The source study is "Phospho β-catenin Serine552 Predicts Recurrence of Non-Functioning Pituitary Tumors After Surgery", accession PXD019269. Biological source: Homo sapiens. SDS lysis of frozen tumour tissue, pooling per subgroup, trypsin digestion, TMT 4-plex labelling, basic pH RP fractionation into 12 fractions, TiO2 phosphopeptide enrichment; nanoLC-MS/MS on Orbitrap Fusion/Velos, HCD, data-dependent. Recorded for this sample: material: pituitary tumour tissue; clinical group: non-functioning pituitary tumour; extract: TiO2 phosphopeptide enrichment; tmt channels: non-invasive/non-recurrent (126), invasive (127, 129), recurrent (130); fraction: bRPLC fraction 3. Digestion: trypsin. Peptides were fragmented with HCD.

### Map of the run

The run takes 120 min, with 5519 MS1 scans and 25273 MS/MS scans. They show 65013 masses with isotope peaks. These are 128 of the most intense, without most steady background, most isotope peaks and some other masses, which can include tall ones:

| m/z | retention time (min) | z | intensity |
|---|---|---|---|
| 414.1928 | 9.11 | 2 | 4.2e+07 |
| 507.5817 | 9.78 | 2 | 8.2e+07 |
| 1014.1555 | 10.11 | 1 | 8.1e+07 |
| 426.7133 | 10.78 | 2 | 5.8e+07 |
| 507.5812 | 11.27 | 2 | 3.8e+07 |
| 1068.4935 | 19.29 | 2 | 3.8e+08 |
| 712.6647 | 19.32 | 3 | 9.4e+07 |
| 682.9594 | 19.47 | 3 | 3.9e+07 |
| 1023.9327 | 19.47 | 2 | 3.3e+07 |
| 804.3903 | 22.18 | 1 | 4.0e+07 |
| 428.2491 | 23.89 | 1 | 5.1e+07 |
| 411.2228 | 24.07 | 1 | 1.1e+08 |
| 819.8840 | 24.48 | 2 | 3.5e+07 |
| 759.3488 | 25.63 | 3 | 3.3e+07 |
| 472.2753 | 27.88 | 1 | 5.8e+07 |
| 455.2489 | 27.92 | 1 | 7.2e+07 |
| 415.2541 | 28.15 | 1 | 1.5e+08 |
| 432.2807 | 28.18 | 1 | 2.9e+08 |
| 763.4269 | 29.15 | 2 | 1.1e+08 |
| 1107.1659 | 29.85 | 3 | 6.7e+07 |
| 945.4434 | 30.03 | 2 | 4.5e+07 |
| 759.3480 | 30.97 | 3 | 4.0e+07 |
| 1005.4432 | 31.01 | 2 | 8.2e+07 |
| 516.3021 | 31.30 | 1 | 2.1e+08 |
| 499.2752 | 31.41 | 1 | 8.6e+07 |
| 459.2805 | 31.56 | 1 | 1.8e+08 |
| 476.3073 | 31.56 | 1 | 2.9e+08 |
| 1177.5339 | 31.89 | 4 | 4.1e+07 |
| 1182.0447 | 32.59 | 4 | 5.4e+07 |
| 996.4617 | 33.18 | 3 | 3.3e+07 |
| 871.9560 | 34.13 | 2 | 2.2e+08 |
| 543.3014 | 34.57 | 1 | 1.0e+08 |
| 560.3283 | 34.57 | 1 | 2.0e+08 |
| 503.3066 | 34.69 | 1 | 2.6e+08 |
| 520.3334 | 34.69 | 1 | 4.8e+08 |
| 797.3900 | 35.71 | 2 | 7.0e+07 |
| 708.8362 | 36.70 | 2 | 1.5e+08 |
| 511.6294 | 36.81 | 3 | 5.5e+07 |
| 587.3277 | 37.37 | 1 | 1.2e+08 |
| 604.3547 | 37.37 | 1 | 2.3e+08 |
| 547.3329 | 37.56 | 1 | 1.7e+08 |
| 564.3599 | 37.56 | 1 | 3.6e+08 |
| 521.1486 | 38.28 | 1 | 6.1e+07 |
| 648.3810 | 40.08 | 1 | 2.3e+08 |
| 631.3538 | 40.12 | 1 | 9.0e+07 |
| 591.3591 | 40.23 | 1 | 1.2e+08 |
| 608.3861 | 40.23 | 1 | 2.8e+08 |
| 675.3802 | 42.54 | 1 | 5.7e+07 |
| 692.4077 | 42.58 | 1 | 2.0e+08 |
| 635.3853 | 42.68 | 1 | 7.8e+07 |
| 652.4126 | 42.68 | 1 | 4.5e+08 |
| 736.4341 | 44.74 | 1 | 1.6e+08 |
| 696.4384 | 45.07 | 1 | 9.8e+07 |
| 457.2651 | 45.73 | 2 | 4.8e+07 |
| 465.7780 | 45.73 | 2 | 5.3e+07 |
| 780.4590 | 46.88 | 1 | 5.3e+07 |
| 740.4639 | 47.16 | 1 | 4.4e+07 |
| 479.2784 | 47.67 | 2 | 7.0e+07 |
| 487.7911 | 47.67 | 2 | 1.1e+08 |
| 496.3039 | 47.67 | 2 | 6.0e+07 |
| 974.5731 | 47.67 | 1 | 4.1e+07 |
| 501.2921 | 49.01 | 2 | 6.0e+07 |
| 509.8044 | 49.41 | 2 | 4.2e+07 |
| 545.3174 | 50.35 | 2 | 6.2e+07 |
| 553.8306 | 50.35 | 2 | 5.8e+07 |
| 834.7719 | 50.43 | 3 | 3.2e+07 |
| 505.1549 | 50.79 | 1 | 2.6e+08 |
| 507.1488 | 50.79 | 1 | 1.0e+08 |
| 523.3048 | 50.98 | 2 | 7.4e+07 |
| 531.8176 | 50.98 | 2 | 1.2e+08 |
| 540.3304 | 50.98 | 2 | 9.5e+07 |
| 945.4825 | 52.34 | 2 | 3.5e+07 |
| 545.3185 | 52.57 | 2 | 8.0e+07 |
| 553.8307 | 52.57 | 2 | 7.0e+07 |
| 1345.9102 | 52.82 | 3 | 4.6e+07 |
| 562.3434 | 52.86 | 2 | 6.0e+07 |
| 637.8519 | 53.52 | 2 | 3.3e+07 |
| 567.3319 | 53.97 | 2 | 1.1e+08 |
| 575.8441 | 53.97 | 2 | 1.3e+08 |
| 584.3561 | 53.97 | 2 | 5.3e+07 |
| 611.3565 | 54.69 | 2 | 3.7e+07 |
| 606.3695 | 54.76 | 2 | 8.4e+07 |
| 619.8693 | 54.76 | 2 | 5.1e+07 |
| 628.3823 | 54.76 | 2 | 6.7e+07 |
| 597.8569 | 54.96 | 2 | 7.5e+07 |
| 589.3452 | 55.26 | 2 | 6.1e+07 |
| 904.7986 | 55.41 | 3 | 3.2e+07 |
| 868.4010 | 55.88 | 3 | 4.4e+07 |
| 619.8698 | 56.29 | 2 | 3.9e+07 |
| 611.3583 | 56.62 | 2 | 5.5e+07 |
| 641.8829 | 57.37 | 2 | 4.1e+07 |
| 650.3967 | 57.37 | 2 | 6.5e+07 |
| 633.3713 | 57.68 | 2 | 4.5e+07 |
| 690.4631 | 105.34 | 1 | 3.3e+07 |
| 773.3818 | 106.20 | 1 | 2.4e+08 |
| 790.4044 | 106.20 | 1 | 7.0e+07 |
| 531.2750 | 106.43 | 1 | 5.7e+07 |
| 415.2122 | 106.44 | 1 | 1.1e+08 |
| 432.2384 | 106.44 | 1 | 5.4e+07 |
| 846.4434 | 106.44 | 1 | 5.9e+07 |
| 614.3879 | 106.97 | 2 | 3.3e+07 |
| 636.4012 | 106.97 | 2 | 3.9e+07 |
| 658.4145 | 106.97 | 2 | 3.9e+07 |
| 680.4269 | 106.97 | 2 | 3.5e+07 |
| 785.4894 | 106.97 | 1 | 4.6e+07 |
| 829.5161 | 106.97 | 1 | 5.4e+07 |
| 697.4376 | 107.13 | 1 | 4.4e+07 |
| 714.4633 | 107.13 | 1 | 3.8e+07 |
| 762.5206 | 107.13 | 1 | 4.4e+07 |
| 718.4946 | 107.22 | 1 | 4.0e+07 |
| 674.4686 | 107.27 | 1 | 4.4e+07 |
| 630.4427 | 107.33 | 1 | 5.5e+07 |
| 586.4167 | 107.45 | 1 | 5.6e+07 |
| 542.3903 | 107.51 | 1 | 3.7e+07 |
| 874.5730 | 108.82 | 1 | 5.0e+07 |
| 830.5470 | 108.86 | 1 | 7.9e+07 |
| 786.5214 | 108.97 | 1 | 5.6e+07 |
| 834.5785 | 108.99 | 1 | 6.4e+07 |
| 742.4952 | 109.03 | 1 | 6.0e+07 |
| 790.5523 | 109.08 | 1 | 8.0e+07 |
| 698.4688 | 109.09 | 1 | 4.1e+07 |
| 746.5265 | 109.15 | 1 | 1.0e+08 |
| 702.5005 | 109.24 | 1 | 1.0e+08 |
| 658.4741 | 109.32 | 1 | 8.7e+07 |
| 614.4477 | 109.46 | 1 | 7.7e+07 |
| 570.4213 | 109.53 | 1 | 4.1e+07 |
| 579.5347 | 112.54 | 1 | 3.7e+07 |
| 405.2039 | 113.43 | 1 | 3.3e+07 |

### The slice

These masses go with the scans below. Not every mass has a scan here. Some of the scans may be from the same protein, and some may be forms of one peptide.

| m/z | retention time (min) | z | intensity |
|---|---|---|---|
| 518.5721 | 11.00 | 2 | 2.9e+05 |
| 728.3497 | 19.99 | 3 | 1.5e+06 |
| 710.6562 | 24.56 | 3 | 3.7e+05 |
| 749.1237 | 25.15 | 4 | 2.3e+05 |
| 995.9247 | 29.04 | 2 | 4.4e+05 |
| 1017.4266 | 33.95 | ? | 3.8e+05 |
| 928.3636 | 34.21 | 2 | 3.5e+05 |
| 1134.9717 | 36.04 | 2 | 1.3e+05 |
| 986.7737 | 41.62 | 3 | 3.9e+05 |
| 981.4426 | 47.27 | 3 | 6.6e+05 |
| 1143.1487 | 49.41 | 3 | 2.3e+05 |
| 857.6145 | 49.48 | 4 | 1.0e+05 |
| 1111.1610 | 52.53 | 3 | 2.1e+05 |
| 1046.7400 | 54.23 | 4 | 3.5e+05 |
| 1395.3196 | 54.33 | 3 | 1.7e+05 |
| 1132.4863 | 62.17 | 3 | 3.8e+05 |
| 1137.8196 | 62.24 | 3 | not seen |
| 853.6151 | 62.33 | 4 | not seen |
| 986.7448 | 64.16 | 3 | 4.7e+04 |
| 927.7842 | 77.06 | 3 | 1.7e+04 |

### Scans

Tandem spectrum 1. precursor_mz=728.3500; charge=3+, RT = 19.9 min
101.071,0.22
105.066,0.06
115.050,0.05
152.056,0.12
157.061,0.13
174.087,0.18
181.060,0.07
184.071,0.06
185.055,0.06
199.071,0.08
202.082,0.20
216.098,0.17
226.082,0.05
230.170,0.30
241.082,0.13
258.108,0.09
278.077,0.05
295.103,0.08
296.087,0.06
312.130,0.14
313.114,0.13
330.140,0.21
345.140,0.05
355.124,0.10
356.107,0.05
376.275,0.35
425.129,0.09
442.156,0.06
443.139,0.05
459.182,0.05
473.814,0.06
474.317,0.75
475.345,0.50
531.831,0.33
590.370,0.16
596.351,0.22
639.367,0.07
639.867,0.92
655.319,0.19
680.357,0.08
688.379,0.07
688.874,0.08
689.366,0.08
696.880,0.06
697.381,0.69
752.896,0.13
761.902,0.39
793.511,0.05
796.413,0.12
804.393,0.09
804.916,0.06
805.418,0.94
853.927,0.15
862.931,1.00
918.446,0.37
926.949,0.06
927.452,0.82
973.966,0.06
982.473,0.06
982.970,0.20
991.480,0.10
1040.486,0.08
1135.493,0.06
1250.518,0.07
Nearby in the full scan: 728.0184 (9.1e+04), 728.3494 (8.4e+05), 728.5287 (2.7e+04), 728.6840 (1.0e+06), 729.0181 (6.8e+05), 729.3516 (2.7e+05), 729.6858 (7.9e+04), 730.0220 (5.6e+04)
Peptide matches:
1. NSQEDSEDSEDK[TMT6plex]DVK[TMT6plex]	0.99
Protein: Nuclear ubiquitous casein and cyclin-dependent kinase substrate 1 (NUCKS1, Q9H1E3)
Identified fragments: 376.28 y1+ +K[TMT6plex], 475.35 y2+ +V, 590.37 y3+ +D, 474.32 y4++ +K[TMT6plex], 531.83 y5++ +D, 596.35 y6++ +E, 639.87 y7++ +S, 697.38 y8++ +D, 761.90 y9++ +E, 805.42 y10++ +S, 862.93 y11++ +D, 927.45 y12++ +E, 991.48 y13++ +Q, 202.08 b2+ +NS, 330.14 b3+ +Q, 459.18 b4+ +E, 688.38 y8-H2O++, 688.87 y8-NH3++, 752.90 y9-H2O++, 796.41 y10-H2O++, 853.93 y11-H2O++, 918.45 y12-H2O++, 982.47 y13-H2O++, 982.97 y13-NH3++, 184.07 b2-H2O+, 185.06 b2-NH3+, 312.13 b3-H2O+, 313.11 b3-NH3+, 442.16 b4-NH3+, 174.09 a2+, 216.10 int SQ, 258.11 int QE, 345.14 int SQE, 689.37 int SEDK[TMT6plex], 101.07 imm(Q), 230.17 whole tag

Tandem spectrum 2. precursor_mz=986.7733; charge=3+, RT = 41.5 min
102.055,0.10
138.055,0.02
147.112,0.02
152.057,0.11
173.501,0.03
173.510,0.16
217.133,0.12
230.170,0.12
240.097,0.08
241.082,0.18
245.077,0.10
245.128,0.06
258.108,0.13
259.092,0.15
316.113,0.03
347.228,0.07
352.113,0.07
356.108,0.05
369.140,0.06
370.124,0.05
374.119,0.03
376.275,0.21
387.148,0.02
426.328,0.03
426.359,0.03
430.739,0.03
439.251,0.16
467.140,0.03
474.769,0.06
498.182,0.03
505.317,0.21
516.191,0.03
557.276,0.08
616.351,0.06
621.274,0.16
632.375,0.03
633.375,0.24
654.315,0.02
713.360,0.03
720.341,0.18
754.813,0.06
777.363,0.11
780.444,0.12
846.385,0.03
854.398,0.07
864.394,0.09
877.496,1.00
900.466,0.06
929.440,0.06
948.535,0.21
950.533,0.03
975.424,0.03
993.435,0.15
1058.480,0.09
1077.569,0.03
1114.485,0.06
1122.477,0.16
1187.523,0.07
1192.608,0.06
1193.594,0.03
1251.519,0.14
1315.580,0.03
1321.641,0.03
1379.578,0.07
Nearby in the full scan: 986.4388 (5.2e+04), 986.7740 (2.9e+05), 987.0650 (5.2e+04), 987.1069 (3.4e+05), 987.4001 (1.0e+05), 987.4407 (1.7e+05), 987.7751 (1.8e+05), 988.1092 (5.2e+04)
Peptide matches:
1. [TMT6plex]-M[Oxidation]EDVGSEEEQEEEDEAPFQEK[TMT6plex]	0.99
Protein: Nuclear ubiquitous casein and cyclin-dependent kinase substrate 1 (NUCKS1, Q9H1E3)
Identified fragments: 376.28 y1+ +K[TMT6plex], 505.32 y2+ +E, 633.38 y3+ +Q, 780.44 y4+ +F, 877.50 y5+ +P, 439.25 y5++, 948.54 y6+ +A, 474.77 y6++, 1077.57 y7+ +E, 1192.61 y8+ +D, 1321.64 y9+ +E, 854.40 y12++ +QEE, 621.27 b3+ +[TMT6plex]-M[Oxidation]ED, 720.34 b4+ +V, 777.36 b5+ +G, 864.39 b6+ +S, 993.44 b7+ +E, 1122.48 b8+ +E, 1251.52 b9+ +E, 1379.58 b10+ +Q, 616.35 y3-NH3+, 430.74 y5-NH3++, 557.28 b3-CH4SO+, 713.36 b5-CH4SO+, 846.39 b6-H2O+, 929.44 b7-CH4SO+, 975.42 b7-H2O+, 1058.48 b8-CH4SO+, 1187.52 b9-CH4SO+, 1315.58 b10-CH4SO+, 217.13 int PF-CO, 240.10 int EQ-H2O, 241.08 int EE-H2O, 245.08 int ED, 245.13 int PF, 258.11 int EQ, 259.09 int EE, 316.11 int DEA, 356.11 int EED-H2O, 369.14 int EEQ-H2O, 374.12 int EED, 387.15 int EEQ, 516.19 int EEEQ, 102.06 imm(E), 230.17 whole tag

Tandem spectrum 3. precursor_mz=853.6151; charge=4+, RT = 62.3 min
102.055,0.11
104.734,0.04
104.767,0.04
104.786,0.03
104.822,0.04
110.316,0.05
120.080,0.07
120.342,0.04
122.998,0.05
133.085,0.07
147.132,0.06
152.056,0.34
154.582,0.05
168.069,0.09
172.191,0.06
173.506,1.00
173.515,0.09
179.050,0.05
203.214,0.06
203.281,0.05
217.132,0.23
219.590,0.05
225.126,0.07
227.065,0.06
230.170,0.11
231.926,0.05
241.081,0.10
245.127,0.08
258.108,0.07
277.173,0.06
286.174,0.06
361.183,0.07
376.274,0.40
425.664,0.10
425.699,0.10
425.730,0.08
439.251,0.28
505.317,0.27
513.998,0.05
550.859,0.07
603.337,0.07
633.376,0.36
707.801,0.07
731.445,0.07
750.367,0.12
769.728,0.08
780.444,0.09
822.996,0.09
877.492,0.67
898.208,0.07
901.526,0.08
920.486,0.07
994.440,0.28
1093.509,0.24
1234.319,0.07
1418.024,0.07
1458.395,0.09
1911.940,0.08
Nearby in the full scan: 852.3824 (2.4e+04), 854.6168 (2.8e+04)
Against scan 2, this peptide measures about 453.13 Da heavier. The peaks in common include scan 2's y1+, y2+, y3+, y4+, y5+ and y5++.
Peptide matches:
1. [TMT6plex]-EMLM[Oxidation]EDVGS[Phospho]EEEQEEEDEAPFQEK[TMT6plex]	0.85
Protein: Nuclear ubiquitous casein and cyclin-dependent kinase substrate 1 (NUCKS1, Q9H1E3)
Identified fragments: 376.27 y1+ +K[TMT6plex], 505.32 y2+ +E, 633.38 y3+ +Q, 780.44 y4+ +F, 877.49 y5+ +P, 439.25 y5++, 603.34 b3+ +[TMT6plex]-EML, 750.37 b4+ +M[Oxidation], 994.44 b6+ +ED, 1093.51 b7+ +V, 102.06 imm(E), 120.08 imm(F), 230.17 whole tag

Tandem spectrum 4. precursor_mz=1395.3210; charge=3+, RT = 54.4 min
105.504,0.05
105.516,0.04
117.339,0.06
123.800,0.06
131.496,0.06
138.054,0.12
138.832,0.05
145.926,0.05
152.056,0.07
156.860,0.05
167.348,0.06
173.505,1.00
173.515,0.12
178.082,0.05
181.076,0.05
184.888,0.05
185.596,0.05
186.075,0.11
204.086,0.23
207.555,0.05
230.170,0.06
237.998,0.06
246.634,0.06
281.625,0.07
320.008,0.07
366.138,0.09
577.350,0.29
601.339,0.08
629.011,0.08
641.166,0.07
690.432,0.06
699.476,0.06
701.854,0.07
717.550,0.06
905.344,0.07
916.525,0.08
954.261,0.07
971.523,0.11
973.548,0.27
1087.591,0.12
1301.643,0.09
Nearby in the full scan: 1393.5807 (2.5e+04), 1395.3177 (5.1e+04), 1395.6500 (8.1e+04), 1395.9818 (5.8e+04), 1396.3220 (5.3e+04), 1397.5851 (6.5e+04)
Peptide matches:
1. [TMT6plex]-IEEQELSENTS[Phospho]LPAEEANGSLSEEEANGPELGSGK[TMT6plex] selected as M+1	0.20
2. [TMT6plex]-IEEQELSENTSLPAEEANGSLS[Phospho]EEEANGPELGSGK[TMT6plex] selected as M+1	0.15
3. [TMT6plex]-IEEQELSENTSLPAEEANGS[Phospho]LSEEEANGPELGSGK[TMT6plex] selected as M+1	0.15
4. [TMT6plex]-IEEQELSENT[Phospho]SLPAEEANGSLSEEEANGPELGSGK[TMT6plex] selected as M+1	0.05
Too few site-determining ions to place the modification firmly.
Protein: Telomerase Cajal body protein 1 (WRAP53, Q9BUR4), if the peptide is right
Identified fragments, taking the likeliest candidate: 577.35 y4+, 690.43 y5+ +L, 916.53 y7+ +PE, 973.55 y8+ +G, 1087.59 y9+ +N, 601.34 b3+ +[TMT6plex]-IEE, 971.52 b6+ +QEL, 1301.64 b9+ +SEN, 230.17 whole tag

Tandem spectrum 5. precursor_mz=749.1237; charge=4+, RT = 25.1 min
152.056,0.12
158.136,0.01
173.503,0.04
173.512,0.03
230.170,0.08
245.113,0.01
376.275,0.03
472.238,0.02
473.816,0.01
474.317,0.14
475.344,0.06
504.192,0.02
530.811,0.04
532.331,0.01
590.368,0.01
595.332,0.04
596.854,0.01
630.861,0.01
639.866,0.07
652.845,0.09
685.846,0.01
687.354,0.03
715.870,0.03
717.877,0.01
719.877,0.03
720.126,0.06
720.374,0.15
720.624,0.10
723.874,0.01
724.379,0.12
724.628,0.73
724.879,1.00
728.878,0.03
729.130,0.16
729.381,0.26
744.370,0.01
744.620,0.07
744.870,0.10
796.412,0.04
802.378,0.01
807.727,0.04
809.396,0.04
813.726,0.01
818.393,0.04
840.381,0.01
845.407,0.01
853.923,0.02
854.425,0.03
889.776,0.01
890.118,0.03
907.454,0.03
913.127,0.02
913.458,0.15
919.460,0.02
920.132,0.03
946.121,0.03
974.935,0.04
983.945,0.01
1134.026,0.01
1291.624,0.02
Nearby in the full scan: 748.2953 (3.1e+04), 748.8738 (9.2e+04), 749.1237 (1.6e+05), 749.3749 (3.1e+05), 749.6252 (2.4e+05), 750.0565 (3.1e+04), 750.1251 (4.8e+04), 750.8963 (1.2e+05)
Against scan 1, the neutral mass is about 810.44 Da heavier. Shared peaks include that scan's y1+, y2+, y3+, y4++ and y7++.
Peptide matches:
1. [TMT6plex]-SGK[TMT6plex]NSQEDS[Phospho]EDSEDK[TMT6plex]DVK[TMT6plex]	0.80
2. [TMT6plex]-SGK[TMT6plex]NSQEDSEDS[Phospho]EDK[TMT6plex]DVK[TMT6plex]	0.20
Too few site-determining ions to place the modification firmly.
Protein: Nuclear ubiquitous casein and cyclin-dependent kinase substrate 1 (NUCKS1, Q9H1E3)
Identified fragments, taking the likeliest candidate: 376.28 y1+ +K[TMT6plex], 475.34 y2+ +V, 590.37 y3+ +D, 474.32 y4++ +K[TMT6plex], 639.87 y7++ +SED, 845.41 y10++ +S[Phospho]ED, 530.81 b6++, 595.33 b7++ +E, 652.85 b8++ +D, 840.38 b16+++, 630.86 y7-H2O++, 796.41 y10-H3PO4++, 853.92 y11-H3PO4++, 687.35 b9-H3PO4++, 809.40 b11-H3PO4++, 974.94 b14-H3PO4++, 724.63 p-H3PO4++++, 744.62 p-H2O++++, 744.87 p-NH3++++, 230.17 whole tag, 724.88 p-H3PO4++++ 13C, 854.43 y11-H3PO4++ 13C

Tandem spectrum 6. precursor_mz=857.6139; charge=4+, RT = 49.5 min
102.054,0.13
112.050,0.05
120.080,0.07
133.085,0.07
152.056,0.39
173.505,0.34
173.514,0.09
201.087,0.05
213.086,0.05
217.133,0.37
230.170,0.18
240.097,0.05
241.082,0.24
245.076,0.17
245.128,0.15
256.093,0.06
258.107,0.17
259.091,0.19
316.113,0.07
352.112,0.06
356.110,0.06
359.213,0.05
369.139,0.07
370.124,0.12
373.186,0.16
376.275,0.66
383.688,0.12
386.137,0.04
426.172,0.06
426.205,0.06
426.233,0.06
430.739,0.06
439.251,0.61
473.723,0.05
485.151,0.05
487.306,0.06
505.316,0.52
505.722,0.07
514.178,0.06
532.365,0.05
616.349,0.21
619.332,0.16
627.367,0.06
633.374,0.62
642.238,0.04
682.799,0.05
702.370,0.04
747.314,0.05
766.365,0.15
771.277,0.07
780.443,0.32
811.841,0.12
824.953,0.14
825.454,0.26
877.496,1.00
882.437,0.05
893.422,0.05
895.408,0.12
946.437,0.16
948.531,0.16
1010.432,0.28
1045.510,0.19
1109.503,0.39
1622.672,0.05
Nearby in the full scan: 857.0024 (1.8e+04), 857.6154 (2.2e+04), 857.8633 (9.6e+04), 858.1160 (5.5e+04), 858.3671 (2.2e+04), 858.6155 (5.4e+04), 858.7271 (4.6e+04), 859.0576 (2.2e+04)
Compared with scan 3, this peptide measures about 16.00 Da heavier. Shared peaks include that scan's y1+, y2+, y3+, y4+, y5+ and y5++. Shifted by that mass: scan 3's b3+ to 619.33, b4+ to 766.37, b6+ to 1010.43, b7+ to 1109.50.
Peptide matches:
1. [TMT6plex]-EM[Oxidation]LM[Oxidation]EDVGS[Phospho]EEEQEEEDEAPFQEK[TMT6plex]	0.99
Protein: Nuclear ubiquitous casein and cyclin-dependent kinase substrate 1 (NUCKS1, Q9H1E3)
Identified fragments: 376.28 y1+ +K[TMT6plex], 505.32 y2+ +E, 633.37 y3+ +Q, 780.44 y4+ +F, 877.50 y5+ +P, 439.25 y5++, 948.53 y6+ +A, 359.21 b1+ +[TMT6plex]-E, 619.33 b3+ +M[Oxidation]L, 766.37 b4+ +M[Oxidation], 895.41 b5+ +E, 1010.43 b6+ +D, 1109.50 b7+ +V, 487.31 y2-H2O+, 616.35 y3-NH3+, 430.74 y5-NH3++, 702.37 b4-CH4SO+, 946.44 b6-CH4SO+, 1045.51 b7-CH4SO+, 1622.67 b12-H3PO4+, 201.09 int EA, 217.13 int PF-CO, 240.10 int EQ-H2O, 241.08 int EE-H2O, 245.08 int ED, 245.13 int PF, 258.11 int EQ, 259.09 int EE, 316.11 int DEA, 373.19 int PFQ, 102.05 imm(E), 120.08 imm(F), 230.17 whole tag

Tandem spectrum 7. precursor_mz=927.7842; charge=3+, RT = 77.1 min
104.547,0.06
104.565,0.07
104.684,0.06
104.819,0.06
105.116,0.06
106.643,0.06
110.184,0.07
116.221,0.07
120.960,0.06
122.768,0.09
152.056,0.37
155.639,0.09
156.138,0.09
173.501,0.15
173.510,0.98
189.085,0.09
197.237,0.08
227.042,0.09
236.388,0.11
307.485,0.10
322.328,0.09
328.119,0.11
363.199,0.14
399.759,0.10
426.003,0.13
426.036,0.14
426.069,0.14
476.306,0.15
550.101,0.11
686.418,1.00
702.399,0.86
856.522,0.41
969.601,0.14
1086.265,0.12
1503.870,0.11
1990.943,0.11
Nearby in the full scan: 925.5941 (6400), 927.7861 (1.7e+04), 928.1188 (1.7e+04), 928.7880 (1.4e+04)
Peptide matches:
1. [TMT6plex]-VFPEPTES[Phospho]GDEGEELGLPLLSTR	0.55
2. [TMT6plex]-VFPEPT[Phospho]ESGDEGEELGLPLLSTR	0.35
Too few site-determining ions to place the modification firmly.
Protein: Telomerase Cajal body protein 1 (WRAP53, Q9BUR4)
Identified fragments, taking the likeliest candidate: 363.20 y3+ +STR, 686.42 y6+ +PLL, 856.52 y8+ +GL, 969.60 y9+ +L, 476.31 b2+ +[TMT6plex]-VF, 702.40 b4+ +PE, 189.09 int ST

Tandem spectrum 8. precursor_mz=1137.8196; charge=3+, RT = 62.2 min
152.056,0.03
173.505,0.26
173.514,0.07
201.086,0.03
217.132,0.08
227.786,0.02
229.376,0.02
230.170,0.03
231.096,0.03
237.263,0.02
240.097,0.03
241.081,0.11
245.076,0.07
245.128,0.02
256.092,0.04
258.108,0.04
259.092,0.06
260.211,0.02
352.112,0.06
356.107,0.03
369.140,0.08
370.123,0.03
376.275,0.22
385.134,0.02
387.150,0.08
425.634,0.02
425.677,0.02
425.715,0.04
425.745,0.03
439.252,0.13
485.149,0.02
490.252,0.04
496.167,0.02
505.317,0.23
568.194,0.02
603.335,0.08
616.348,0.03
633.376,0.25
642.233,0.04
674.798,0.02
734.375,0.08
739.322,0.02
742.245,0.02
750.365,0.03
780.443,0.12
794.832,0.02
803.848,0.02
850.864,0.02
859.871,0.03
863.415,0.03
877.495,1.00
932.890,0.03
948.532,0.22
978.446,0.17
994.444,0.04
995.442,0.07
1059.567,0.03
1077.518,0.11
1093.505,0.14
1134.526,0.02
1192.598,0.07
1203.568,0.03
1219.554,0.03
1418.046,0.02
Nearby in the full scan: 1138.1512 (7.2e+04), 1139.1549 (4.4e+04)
Same neutral mass as scan 3, at another charge and at about the same time. The peaks in common include scan 3's b6+, b7+, y1+, y2+, y3+, y4+, y5+ and y5++.
Peptide matches:
1. [TMT6plex]-EMLM[Oxidation]EDVGS[Phospho]EEEQEEEDEAPFQEK[TMT6plex]	0.99
Protein: Nuclear ubiquitous casein and cyclin-dependent kinase substrate 1 (NUCKS1, Q9H1E3)
Identified fragments: 376.28 y1+ +K[TMT6plex], 505.32 y2+ +E, 633.38 y3+ +Q, 780.44 y4+ +F, 877.50 y5+ +P, 439.25 y5++, 948.53 y6+ +A, 1192.60 y8+ +DE, 490.25 b2+ +[TMT6plex]-EM, 603.34 b3+ +L, 750.37 b4+ +M[Oxidation], 994.44 b6+ +ED, 1093.51 b7+ +V, 616.35 y3-NH3+, 1059.57 y7-H2O+, 1219.55 b9-H3PO4+, 201.09 int EA, 217.13 int PF-CO, 231.10 int EE-CO, 240.10 int EQ-H2O, 241.08 int EE-H2O, 245.08 int ED, 245.13 int PF, 258.11 int EQ, 259.09 int EE, 369.14 int EEQ-H2O, 387.15 int EEQ, 230.17 whole tag

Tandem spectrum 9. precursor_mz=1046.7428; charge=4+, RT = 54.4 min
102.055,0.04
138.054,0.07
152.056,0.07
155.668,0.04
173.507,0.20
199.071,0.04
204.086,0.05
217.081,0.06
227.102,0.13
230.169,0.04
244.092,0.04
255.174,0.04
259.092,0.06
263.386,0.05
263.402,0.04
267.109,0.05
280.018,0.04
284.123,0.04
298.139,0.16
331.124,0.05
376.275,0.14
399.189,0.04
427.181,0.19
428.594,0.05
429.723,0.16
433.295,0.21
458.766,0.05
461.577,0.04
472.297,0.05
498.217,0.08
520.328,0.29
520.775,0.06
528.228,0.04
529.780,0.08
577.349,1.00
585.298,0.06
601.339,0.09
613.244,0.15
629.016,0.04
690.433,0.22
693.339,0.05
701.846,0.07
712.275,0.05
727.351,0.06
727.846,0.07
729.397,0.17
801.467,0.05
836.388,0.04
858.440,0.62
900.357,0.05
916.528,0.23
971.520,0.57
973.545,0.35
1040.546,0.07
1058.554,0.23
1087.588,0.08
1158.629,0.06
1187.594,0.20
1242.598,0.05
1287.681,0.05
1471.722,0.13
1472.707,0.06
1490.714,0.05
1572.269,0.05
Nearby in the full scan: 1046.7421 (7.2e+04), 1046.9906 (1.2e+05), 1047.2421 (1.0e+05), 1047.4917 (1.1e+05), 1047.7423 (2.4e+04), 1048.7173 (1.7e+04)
Peptide matches:
1. [TMT6plex]-IEEQELSENTS[Phospho]LPAEEANGSLSEEEANGPELGSGK[TMT6plex] selected as M+1	0.30
2. [TMT6plex]-IEEQELSENTSLPAEEANGS[Phospho]LSEEEANGPELGSGK[TMT6plex] selected as M+1	0.30
3. [TMT6plex]-IEEQELSENTSLPAEEANGSLS[Phospho]EEEANGPELGSGK[TMT6plex] selected as M+1	0.30
4. [TMT6plex]-IEEQELSENT[Phospho]SLPAEEANGSLSEEEANGPELGSGK[TMT6plex] selected as M+1	0.05
Too few site-determining ions to place the modification firmly.
Protein: Telomerase Cajal body protein 1 (WRAP53, Q9BUR4)
Identified fragments, taking the likeliest candidate: 376.28 y1+ +K[TMT6plex], 433.30 y2+ +G, 520.33 y3+ +S, 577.35 y4+ +G, 690.43 y5+ +L, 916.53 y7+ +PE, 458.77 y7++, 973.55 y8+ +G, 1087.59 y9+ +N, 1158.63 y10+ +A, 1287.68 y11+ +E, 472.30 b2+ +[TMT6plex]-IE, 601.34 b3+ +E, 729.40 b4+ +Q, 858.44 b5+ +E, 971.52 b6+ +L, 1058.55 b7+ +S, 1187.59 b8+ +E, 801.47 y6-H2O+, 1040.55 b7-H2O+, 1471.72 b11-H3PO4+, 199.07 int SE-H2O, 217.08 int SE, 227.10 int PE, 244.09 int EN, 259.09 int EE, 284.12 int GPE, 298.14 int PAE, 331.12 int SEN, 427.18 int PAEE, 498.22 int PAEEA, 102.06 imm(E), 230.17 whole tag

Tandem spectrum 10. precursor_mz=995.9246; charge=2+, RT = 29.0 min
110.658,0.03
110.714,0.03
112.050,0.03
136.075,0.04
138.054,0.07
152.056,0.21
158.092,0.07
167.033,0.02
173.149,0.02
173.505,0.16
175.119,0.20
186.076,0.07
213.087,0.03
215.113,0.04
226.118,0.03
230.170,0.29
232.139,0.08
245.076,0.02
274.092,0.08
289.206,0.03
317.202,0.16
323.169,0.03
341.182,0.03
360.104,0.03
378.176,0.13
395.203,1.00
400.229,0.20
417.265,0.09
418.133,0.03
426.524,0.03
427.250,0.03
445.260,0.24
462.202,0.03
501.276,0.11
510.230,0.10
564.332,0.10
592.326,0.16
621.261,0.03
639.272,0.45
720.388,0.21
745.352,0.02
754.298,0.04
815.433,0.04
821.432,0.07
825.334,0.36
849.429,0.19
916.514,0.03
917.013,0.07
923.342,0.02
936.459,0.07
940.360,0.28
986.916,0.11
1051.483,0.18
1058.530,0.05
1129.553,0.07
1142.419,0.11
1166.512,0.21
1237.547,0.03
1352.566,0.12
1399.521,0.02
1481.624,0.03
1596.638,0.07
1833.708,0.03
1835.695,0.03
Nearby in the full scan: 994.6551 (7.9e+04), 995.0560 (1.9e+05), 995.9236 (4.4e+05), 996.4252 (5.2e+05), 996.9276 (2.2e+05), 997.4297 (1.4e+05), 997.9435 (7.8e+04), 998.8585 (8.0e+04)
Peptide matches:
1. [TMT6plex]-SQFQESDDADEDYGR	0.99
Protein: Nuclear ubiquitous casein and cyclin-dependent kinase substrate 1 (NUCKS1, Q9H1E3)
Identified fragments: 175.12 y1+ +R, 232.14 y2+ +G, 395.20 y3+ +Y, 510.23 y4+ +D, 639.27 y5+ +E, 754.30 y6+ +D, 825.33 y7+ +A, 940.36 y8+ +D, 1142.42 y10+ +SD, 1399.52 y12+ +QE, 317.20 b1+ +[TMT6plex]-S, 445.26 b2+ +Q, 592.33 b3+ +F, 720.39 b4+ +Q, 849.43 b5+ +E, 936.46 b6+ +S, 1051.48 b7+ +D, 1166.51 b8+ +D, 1237.55 b9+ +A, 1352.57 b10+ +D, 1481.62 b11+ +E, 1596.64 b12+ +D, 158.09 y1-NH3+, 215.11 y2-NH3+, 378.18 y3-NH3+, 621.26 y5-H2O+, 923.34 y8-NH3+, 427.25 b2-H2O+, 289.21 a1+, 417.27 a2+, 564.33 a3+, 821.43 a5+, 986.92 p-H2O++, 245.08 int DE, 360.10 int DED, 136.08 imm(Y), 230.17 whole tag

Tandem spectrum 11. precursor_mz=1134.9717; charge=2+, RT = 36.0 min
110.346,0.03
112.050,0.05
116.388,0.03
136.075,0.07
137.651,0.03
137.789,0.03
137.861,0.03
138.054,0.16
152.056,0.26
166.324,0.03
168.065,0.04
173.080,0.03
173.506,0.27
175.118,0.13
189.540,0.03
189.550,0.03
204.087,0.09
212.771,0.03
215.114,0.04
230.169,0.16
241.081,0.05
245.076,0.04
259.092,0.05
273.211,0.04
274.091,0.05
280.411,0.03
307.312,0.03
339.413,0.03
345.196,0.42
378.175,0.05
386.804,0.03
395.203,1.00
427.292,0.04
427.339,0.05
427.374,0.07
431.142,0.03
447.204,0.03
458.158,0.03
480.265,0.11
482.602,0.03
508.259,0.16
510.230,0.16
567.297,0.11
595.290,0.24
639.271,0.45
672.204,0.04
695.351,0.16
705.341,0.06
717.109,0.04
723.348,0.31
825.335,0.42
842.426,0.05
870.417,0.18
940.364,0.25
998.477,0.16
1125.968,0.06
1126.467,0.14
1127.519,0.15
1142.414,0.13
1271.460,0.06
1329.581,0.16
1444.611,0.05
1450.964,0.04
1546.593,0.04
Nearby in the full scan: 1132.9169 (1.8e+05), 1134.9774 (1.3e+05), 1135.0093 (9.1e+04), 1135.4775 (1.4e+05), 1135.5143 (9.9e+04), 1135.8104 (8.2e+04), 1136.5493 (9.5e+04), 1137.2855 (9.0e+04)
Against scan 10, this peptide measures about 278.09 Da heavier. Shared peaks include scan 10's y1+, y3+, y4+, y5+, y7+, y8+ and y10+. Shifted by that mass: that scan's b1+ to 595.29 (b3+ here), b2+ to 723.35 (b4+ here), b3+ to 870.42 (b5+ here), b4+ to 998.48 (b6+ here), b5+ to 1127.52 (b7+ here).
Peptide matches:
1. [TMT6plex]-DYSQFQESDDADEDYGR	0.99
Protein: Nuclear ubiquitous casein and cyclin-dependent kinase substrate 1 (NUCKS1, Q9H1E3)
Identified fragments: 175.12 y1+ +R, 395.20 y3+ +YG, 510.23 y4+ +D, 639.27 y5+ +E, 825.34 y7+ +AD, 940.36 y8+ +D, 1142.41 y10+ +SD, 1271.46 y11+ +E, 1546.59 y13+ +FQ, 345.20 b1+ +[TMT6plex]-D, 508.26 b2+ +Y, 595.29 b3+ +S, 723.35 b4+ +Q, 870.42 b5+ +F, 998.48 b6+ +Q, 1127.52 b7+ +E, 1329.58 b9+ +SD, 1444.61 b10+ +D, 215.11 y2-NH3+, 378.18 y3-NH3+, 705.34 b4-H2O+, 480.27 a2+, 567.30 a3+, 695.35 a4+, 842.43 a5+, 1125.97 p-H2O++, 1126.47 p-NH3++, 245.08 int DE, 431.14 int DADE, 136.08 imm(Y), 230.17 whole tag

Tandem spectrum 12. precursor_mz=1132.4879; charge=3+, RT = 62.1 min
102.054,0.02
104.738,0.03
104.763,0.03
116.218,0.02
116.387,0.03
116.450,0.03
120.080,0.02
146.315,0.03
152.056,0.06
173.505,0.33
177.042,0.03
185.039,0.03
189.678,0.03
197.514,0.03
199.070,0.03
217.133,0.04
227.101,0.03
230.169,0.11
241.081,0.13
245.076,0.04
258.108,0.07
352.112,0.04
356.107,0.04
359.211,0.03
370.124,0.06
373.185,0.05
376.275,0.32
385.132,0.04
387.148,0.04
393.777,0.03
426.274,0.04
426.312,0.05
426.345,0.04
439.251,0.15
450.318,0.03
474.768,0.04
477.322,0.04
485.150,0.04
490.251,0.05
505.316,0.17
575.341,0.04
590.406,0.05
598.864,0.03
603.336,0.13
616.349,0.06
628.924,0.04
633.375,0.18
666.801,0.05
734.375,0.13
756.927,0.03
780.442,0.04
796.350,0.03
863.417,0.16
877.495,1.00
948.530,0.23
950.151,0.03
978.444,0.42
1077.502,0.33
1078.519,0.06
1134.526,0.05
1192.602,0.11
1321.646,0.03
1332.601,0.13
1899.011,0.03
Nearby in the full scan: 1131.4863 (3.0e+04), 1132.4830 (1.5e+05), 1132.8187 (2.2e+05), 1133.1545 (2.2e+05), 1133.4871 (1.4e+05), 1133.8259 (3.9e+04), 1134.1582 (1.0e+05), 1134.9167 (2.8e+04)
Compared with scan 3, this peptide measures about 15.99 Da lighter. Shared peaks include scan 3's b3+, y1+, y2+, y3+, y4+, y5+ and y5++. Moved by the same mass: scan 3's b4+ to 734.38, b6+ to 978.44, b7+ to 1077.50.
Peptide matches:
1. [TMT6plex]-EMLMEDVGS[Phospho]EEEQEEEDEAPFQEK[TMT6plex]	0.99
Protein: Nuclear ubiquitous casein and cyclin-dependent kinase substrate 1 (NUCKS1, Q9H1E3)
Identified fragments: 376.28 y1+ +K[TMT6plex], 505.32 y2+ +E, 633.38 y3+ +Q, 780.44 y4+ +F, 877.50 y5+ +P, 439.25 y5++, 948.53 y6+ +A, 474.77 y6++, 1192.60 y8+ +DE, 1321.65 y9+ +E, 359.21 b1+ +[TMT6plex]-E, 490.25 b2+ +M, 603.34 b3+ +L, 734.38 b4+ +M, 863.42 b5+ +E, 978.44 b6+ +D, 1077.50 b7+ +V, 1134.53 b8+ +G, 616.35 y3-NH3+, 1332.60 b10-H3PO4+, 575.34 a3+, 245.08 int ED, 258.11 int EQ, 373.19 int PFQ, 387.15 int EEQ, 102.05 imm(E), 120.08 imm(F), 230.17 whole tag

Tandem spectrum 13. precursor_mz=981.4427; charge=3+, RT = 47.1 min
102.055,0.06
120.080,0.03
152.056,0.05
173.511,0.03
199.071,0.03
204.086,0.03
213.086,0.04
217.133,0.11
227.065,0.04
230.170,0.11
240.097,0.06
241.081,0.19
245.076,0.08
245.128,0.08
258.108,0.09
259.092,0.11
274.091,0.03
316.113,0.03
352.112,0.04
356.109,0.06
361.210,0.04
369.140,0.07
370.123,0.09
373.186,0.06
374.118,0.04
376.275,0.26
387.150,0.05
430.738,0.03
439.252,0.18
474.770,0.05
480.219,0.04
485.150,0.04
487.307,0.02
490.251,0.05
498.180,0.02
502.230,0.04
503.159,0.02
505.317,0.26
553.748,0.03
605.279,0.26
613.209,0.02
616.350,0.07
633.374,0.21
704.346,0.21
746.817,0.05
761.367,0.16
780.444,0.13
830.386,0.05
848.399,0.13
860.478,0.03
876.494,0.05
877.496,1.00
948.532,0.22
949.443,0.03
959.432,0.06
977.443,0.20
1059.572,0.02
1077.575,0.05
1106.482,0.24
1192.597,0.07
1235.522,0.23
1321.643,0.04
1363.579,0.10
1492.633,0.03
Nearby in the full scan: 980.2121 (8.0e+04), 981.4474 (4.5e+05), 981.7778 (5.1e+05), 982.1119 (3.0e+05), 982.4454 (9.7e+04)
Against scan 2, the neutral mass is about 15.99 Da lighter. The peaks in common include scan 2's y4+, y5+, y5++, y6+, y6++, y7+, y8+ and y9+. Moved by the same mass: scan 2's b3+ to 605.28, b4+ to 704.35, b5+ to 761.37, b6+ to 848.40, b7+ to 977.44.
Peptide matches:
1. [TMT6plex]-MEDVGSEEEQEEEDEAPFQEK[TMT6plex]	0.99
Protein: Nuclear ubiquitous casein and cyclin-dependent kinase substrate 1 (NUCKS1, Q9H1E3)
Identified fragments: 376.28 y1+ +K[TMT6plex], 505.32 y2+ +E, 633.37 y3+ +Q, 780.44 y4+ +F, 877.50 y5+ +P, 439.25 y5++, 948.53 y6+ +A, 474.77 y6++, 1077.58 y7+ +E, 1192.60 y8+ +D, 1321.64 y9+ +E, 361.21 b1+ +[TMT6plex]-M, 490.25 b2+ +E, 605.28 b3+ +D, 704.35 b4+ +V, 761.37 b5+ +G, 848.40 b6+ +S, 977.44 b7+ +E, 1106.48 b8+ +E, 1235.52 b9+ +E, 1363.58 b10+ +Q, 1492.63 b11+ +E, 487.31 y2-H2O+, 616.35 y3-NH3+, 430.74 y5-NH3++, 1059.57 y7-H2O+, 830.39 b6-H2O+, 959.43 b7-H2O+, 949.44 a7+, 217.13 int PF-CO, 227.07 int ED-H2O, 240.10 int EQ-H2O, 241.08 int EE-H2O, 245.08 int ED, 245.13 int PF, 258.11 int EQ, 259.09 int EE, 316.11 int DEA, 356.11 int EED-H2O, 369.14 int EEQ-H2O, 373.19 int PFQ, 374.12 int EED, 387.15 int EEQ, 502.23 int PFQE, 503.16 int EEED, 102.06 imm(E), 120.08 imm(F), 230.17 whole tag

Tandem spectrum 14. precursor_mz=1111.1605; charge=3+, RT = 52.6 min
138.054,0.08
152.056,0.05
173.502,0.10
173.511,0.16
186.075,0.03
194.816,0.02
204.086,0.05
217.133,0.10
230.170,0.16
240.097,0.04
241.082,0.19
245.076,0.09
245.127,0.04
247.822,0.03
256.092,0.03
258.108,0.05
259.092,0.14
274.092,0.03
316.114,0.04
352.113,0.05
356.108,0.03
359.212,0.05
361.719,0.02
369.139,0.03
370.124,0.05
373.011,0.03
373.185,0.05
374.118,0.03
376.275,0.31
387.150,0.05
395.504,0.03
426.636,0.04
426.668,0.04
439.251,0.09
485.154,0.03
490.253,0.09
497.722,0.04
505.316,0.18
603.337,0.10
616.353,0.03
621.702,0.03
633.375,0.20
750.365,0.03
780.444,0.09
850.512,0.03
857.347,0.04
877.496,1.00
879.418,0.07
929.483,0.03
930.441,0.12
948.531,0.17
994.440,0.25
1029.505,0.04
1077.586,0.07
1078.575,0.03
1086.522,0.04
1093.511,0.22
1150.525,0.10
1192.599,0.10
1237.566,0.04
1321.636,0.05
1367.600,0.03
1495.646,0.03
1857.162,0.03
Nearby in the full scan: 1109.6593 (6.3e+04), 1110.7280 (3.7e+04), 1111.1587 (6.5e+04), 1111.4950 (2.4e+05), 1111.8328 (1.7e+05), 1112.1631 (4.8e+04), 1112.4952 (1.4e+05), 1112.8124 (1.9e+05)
Against scan 3, this peptide measures about 79.97 Da lighter. Recurring here: scan 3's b6+, b7+, y1+, y2+, y3+, y4+, y5+ and y5++.
Peptide matches:
1. [TMT6plex]-EMLM[Oxidation]EDVGSEEEQEEEDEAPFQEK[TMT6plex]	0.99
Protein: Nuclear ubiquitous casein and cyclin-dependent kinase substrate 1 (NUCKS1, Q9H1E3)
Identified fragments: 376.28 y1+ +K[TMT6plex], 505.32 y2+ +E, 633.38 y3+ +Q, 780.44 y4+ +F, 877.50 y5+ +P, 439.25 y5++, 948.53 y6+ +A, 1077.59 y7+ +E, 1192.60 y8+ +D, 1321.64 y9+ +E, 359.21 b1+ +[TMT6plex]-E, 490.25 b2+ +M, 603.34 b3+ +L, 750.37 b4+ +M[Oxidation], 879.42 b5+ +E, 994.44 b6+ +D, 1093.51 b7+ +V, 1150.53 b8+ +G, 1237.57 b9+ +S, 1495.65 b11+ +EE, 616.35 y3-NH3+, 930.44 b6-CH4SO+, 1029.51 b7-CH4SO+, 217.13 int PF-CO, 240.10 int EQ-H2O, 241.08 int EE-H2O, 245.08 int ED, 245.13 int PF, 258.11 int EQ, 259.09 int EE, 316.11 int DEA, 356.11 int EED-H2O, 369.14 int EEQ-H2O, 373.19 int PFQ, 374.12 int EED, 387.15 int EEQ, 230.17 whole tag

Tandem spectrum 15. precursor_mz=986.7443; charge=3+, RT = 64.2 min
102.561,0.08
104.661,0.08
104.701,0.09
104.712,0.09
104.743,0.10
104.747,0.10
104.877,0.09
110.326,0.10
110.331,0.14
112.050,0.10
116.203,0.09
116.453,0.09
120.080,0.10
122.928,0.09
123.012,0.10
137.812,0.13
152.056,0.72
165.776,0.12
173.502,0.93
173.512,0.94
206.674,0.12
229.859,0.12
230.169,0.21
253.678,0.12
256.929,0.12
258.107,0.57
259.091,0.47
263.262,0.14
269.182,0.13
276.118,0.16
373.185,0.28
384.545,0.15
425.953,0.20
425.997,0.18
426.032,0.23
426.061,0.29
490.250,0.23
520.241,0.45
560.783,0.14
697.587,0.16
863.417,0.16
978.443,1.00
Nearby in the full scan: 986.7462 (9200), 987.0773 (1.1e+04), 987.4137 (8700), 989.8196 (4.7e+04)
Against scan 12, the neutral mass is about 437.23 Da lighter. The peaks in common include scan 12's b2+, b5+ and b6+.
Peptide matches:
1. [TMT6plex]-EMLMEDVGSEEEQEEEDEAPFQE	0.60
Protein: Nuclear ubiquitous casein and cyclin-dependent kinase substrate 1 (NUCKS1, Q9H1E3), if the peptide is right
Identified fragments: 276.12 y2+ +QE, 520.24 y4+ +PF, 490.25 b2+ +[TMT6plex]-EM, 863.42 b5+ +LME, 978.44 b6+ +D, 258.11 y2-H2O+, 259.09 y2-NH3+, 373.19 int PFQ, 120.08 imm(F), 230.17 whole tag

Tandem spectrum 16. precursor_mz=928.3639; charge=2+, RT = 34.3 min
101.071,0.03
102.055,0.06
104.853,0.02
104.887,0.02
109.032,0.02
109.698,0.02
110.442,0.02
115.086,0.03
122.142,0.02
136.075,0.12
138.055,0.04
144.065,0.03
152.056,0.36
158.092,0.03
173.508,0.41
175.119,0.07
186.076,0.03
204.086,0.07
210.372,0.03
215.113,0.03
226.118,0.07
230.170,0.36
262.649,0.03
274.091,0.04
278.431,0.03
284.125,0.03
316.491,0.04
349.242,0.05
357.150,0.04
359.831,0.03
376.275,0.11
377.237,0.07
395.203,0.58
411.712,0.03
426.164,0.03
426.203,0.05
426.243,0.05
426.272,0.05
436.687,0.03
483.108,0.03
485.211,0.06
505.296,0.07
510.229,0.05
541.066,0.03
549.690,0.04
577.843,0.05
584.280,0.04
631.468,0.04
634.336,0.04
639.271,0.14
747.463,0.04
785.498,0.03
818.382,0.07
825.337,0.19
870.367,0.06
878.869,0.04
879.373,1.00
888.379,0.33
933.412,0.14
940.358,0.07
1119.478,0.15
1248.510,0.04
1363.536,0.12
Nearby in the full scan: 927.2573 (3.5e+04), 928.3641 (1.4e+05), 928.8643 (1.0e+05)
Relative to scan 10, the neutral mass is about 135.12 Da lighter. The peaks in common include that scan's y1+, y3+, y4+, y5+, y7+ and y8+.
Peptide matches:
1. [TMT6plex]-FQES[Phospho]DDADEDYGR	0.99
Protein: Nuclear ubiquitous casein and cyclin-dependent kinase substrate 1 (NUCKS1, Q9H1E3)
Identified fragments: 175.12 y1+ +R, 395.20 y3+ +YG, 510.23 y4+ +D, 639.27 y5+ +E, 825.34 y7+ +AD, 940.36 y8+ +D, 377.24 b1+ +[TMT6plex]-F, 505.30 b2+ +Q, 634.34 b3+ +E, 158.09 y1-NH3+, 215.11 y2-NH3+, 818.38 b5-H3PO4+, 933.41 b6-H3PO4+, 1119.48 b8-H3PO4+, 1248.51 b9-H3PO4+, 1363.54 b10-H3PO4+, 349.24 a1+, 879.37 p-H3PO4++, 101.07 imm(Q), 102.06 imm(E), 136.08 imm(Y), 230.17 whole tag

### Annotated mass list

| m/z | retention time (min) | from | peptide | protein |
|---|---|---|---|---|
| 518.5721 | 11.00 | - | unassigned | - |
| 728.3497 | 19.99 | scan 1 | NSQEDSEDSEDK[TMT6plex]DVK[TMT6plex] | NUCKS1 |
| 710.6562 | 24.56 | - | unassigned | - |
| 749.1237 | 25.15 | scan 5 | [TMT6plex]-SGK[TMT6plex]NSQEDS[Phospho]EDSEDK[TMT6plex]DVK[TMT6plex] (site uncertain) | NUCKS1 |
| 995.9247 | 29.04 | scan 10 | [TMT6plex]-SQFQESDDADEDYGR | NUCKS1 |
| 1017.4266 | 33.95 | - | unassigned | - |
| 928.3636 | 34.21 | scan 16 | [TMT6plex]-FQES[Phospho]DDADEDYGR | NUCKS1 |
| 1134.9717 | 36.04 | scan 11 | [TMT6plex]-DYSQFQESDDADEDYGR | NUCKS1 |
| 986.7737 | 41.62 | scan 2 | [TMT6plex]-M[Oxidation]EDVGSEEEQEEEDEAPFQEK[TMT6plex] | NUCKS1 |
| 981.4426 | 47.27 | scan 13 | [TMT6plex]-MEDVGSEEEQEEEDEAPFQEK[TMT6plex] | NUCKS1 |
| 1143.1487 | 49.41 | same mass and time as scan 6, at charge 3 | [TMT6plex]-EM[Oxidation]LM[Oxidation]EDVGS[Phospho]EEEQEEEDEAPFQEK[TMT6plex] | NUCKS1 |
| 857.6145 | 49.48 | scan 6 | [TMT6plex]-EM[Oxidation]LM[Oxidation]EDVGS[Phospho]EEEQEEEDEAPFQEK[TMT6plex] | NUCKS1 |
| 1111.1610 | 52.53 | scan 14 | [TMT6plex]-EMLM[Oxidation]EDVGSEEEQEEEDEAPFQEK[TMT6plex] | NUCKS1 |
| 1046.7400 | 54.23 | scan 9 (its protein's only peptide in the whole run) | [TMT6plex]-IEEQELSENTS[Phospho]LPAEEANGSLSEEEANGPELGSGK[TMT6plex] selected as M+1 (site uncertain) | WRAP53 (rests on one peptide) |
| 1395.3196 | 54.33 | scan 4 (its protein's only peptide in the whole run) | [TMT6plex]-IEEQELSENTS[Phospho]LPAEEANGSLSEEEANGPELGSGK[TMT6plex] selected as M+1 (only a guess) | WRAP53, if the peptide is right (rests on one peptide) |
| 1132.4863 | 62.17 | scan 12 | [TMT6plex]-EMLMEDVGS[Phospho]EEEQEEEDEAPFQEK[TMT6plex] | NUCKS1 |
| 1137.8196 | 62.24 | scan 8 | [TMT6plex]-EMLM[Oxidation]EDVGS[Phospho]EEEQEEEDEAPFQEK[TMT6plex] | NUCKS1 |
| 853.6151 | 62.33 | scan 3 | [TMT6plex]-EMLM[Oxidation]EDVGS[Phospho]EEEQEEEDEAPFQEK[TMT6plex] | NUCKS1 |
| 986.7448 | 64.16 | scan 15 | [TMT6plex]-EMLMEDVGSEEEQEEEDEAPFQE (uncertain) | NUCKS1, if the peptide is right |
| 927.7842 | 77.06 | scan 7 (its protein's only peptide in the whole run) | [TMT6plex]-VFPEPTES[Phospho]GDEGEELGLPLLSTR (site uncertain) | WRAP53 (rests on one peptide) |

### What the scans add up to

- Scans 1, 2, 3, 5, 6, 8, 10, 11, 12, 13, 14 and 16: 7 peptides of Nuclear ubiquitous casein and cyclin-dependent kinase substrate 1 (NUCKS1, Q9H1E3). These scans cover residues 12-28, 50-67 and 105-128 of its 243 residues. Scan 15 may belong here too.
- Scans 7 and 9: 2 peptides of Telomerase Cajal body protein 1 (WRAP53, Q9BUR4). These scans cover residues 93-127 and 484-506 of its 548 residues. Scan 4 may belong here too.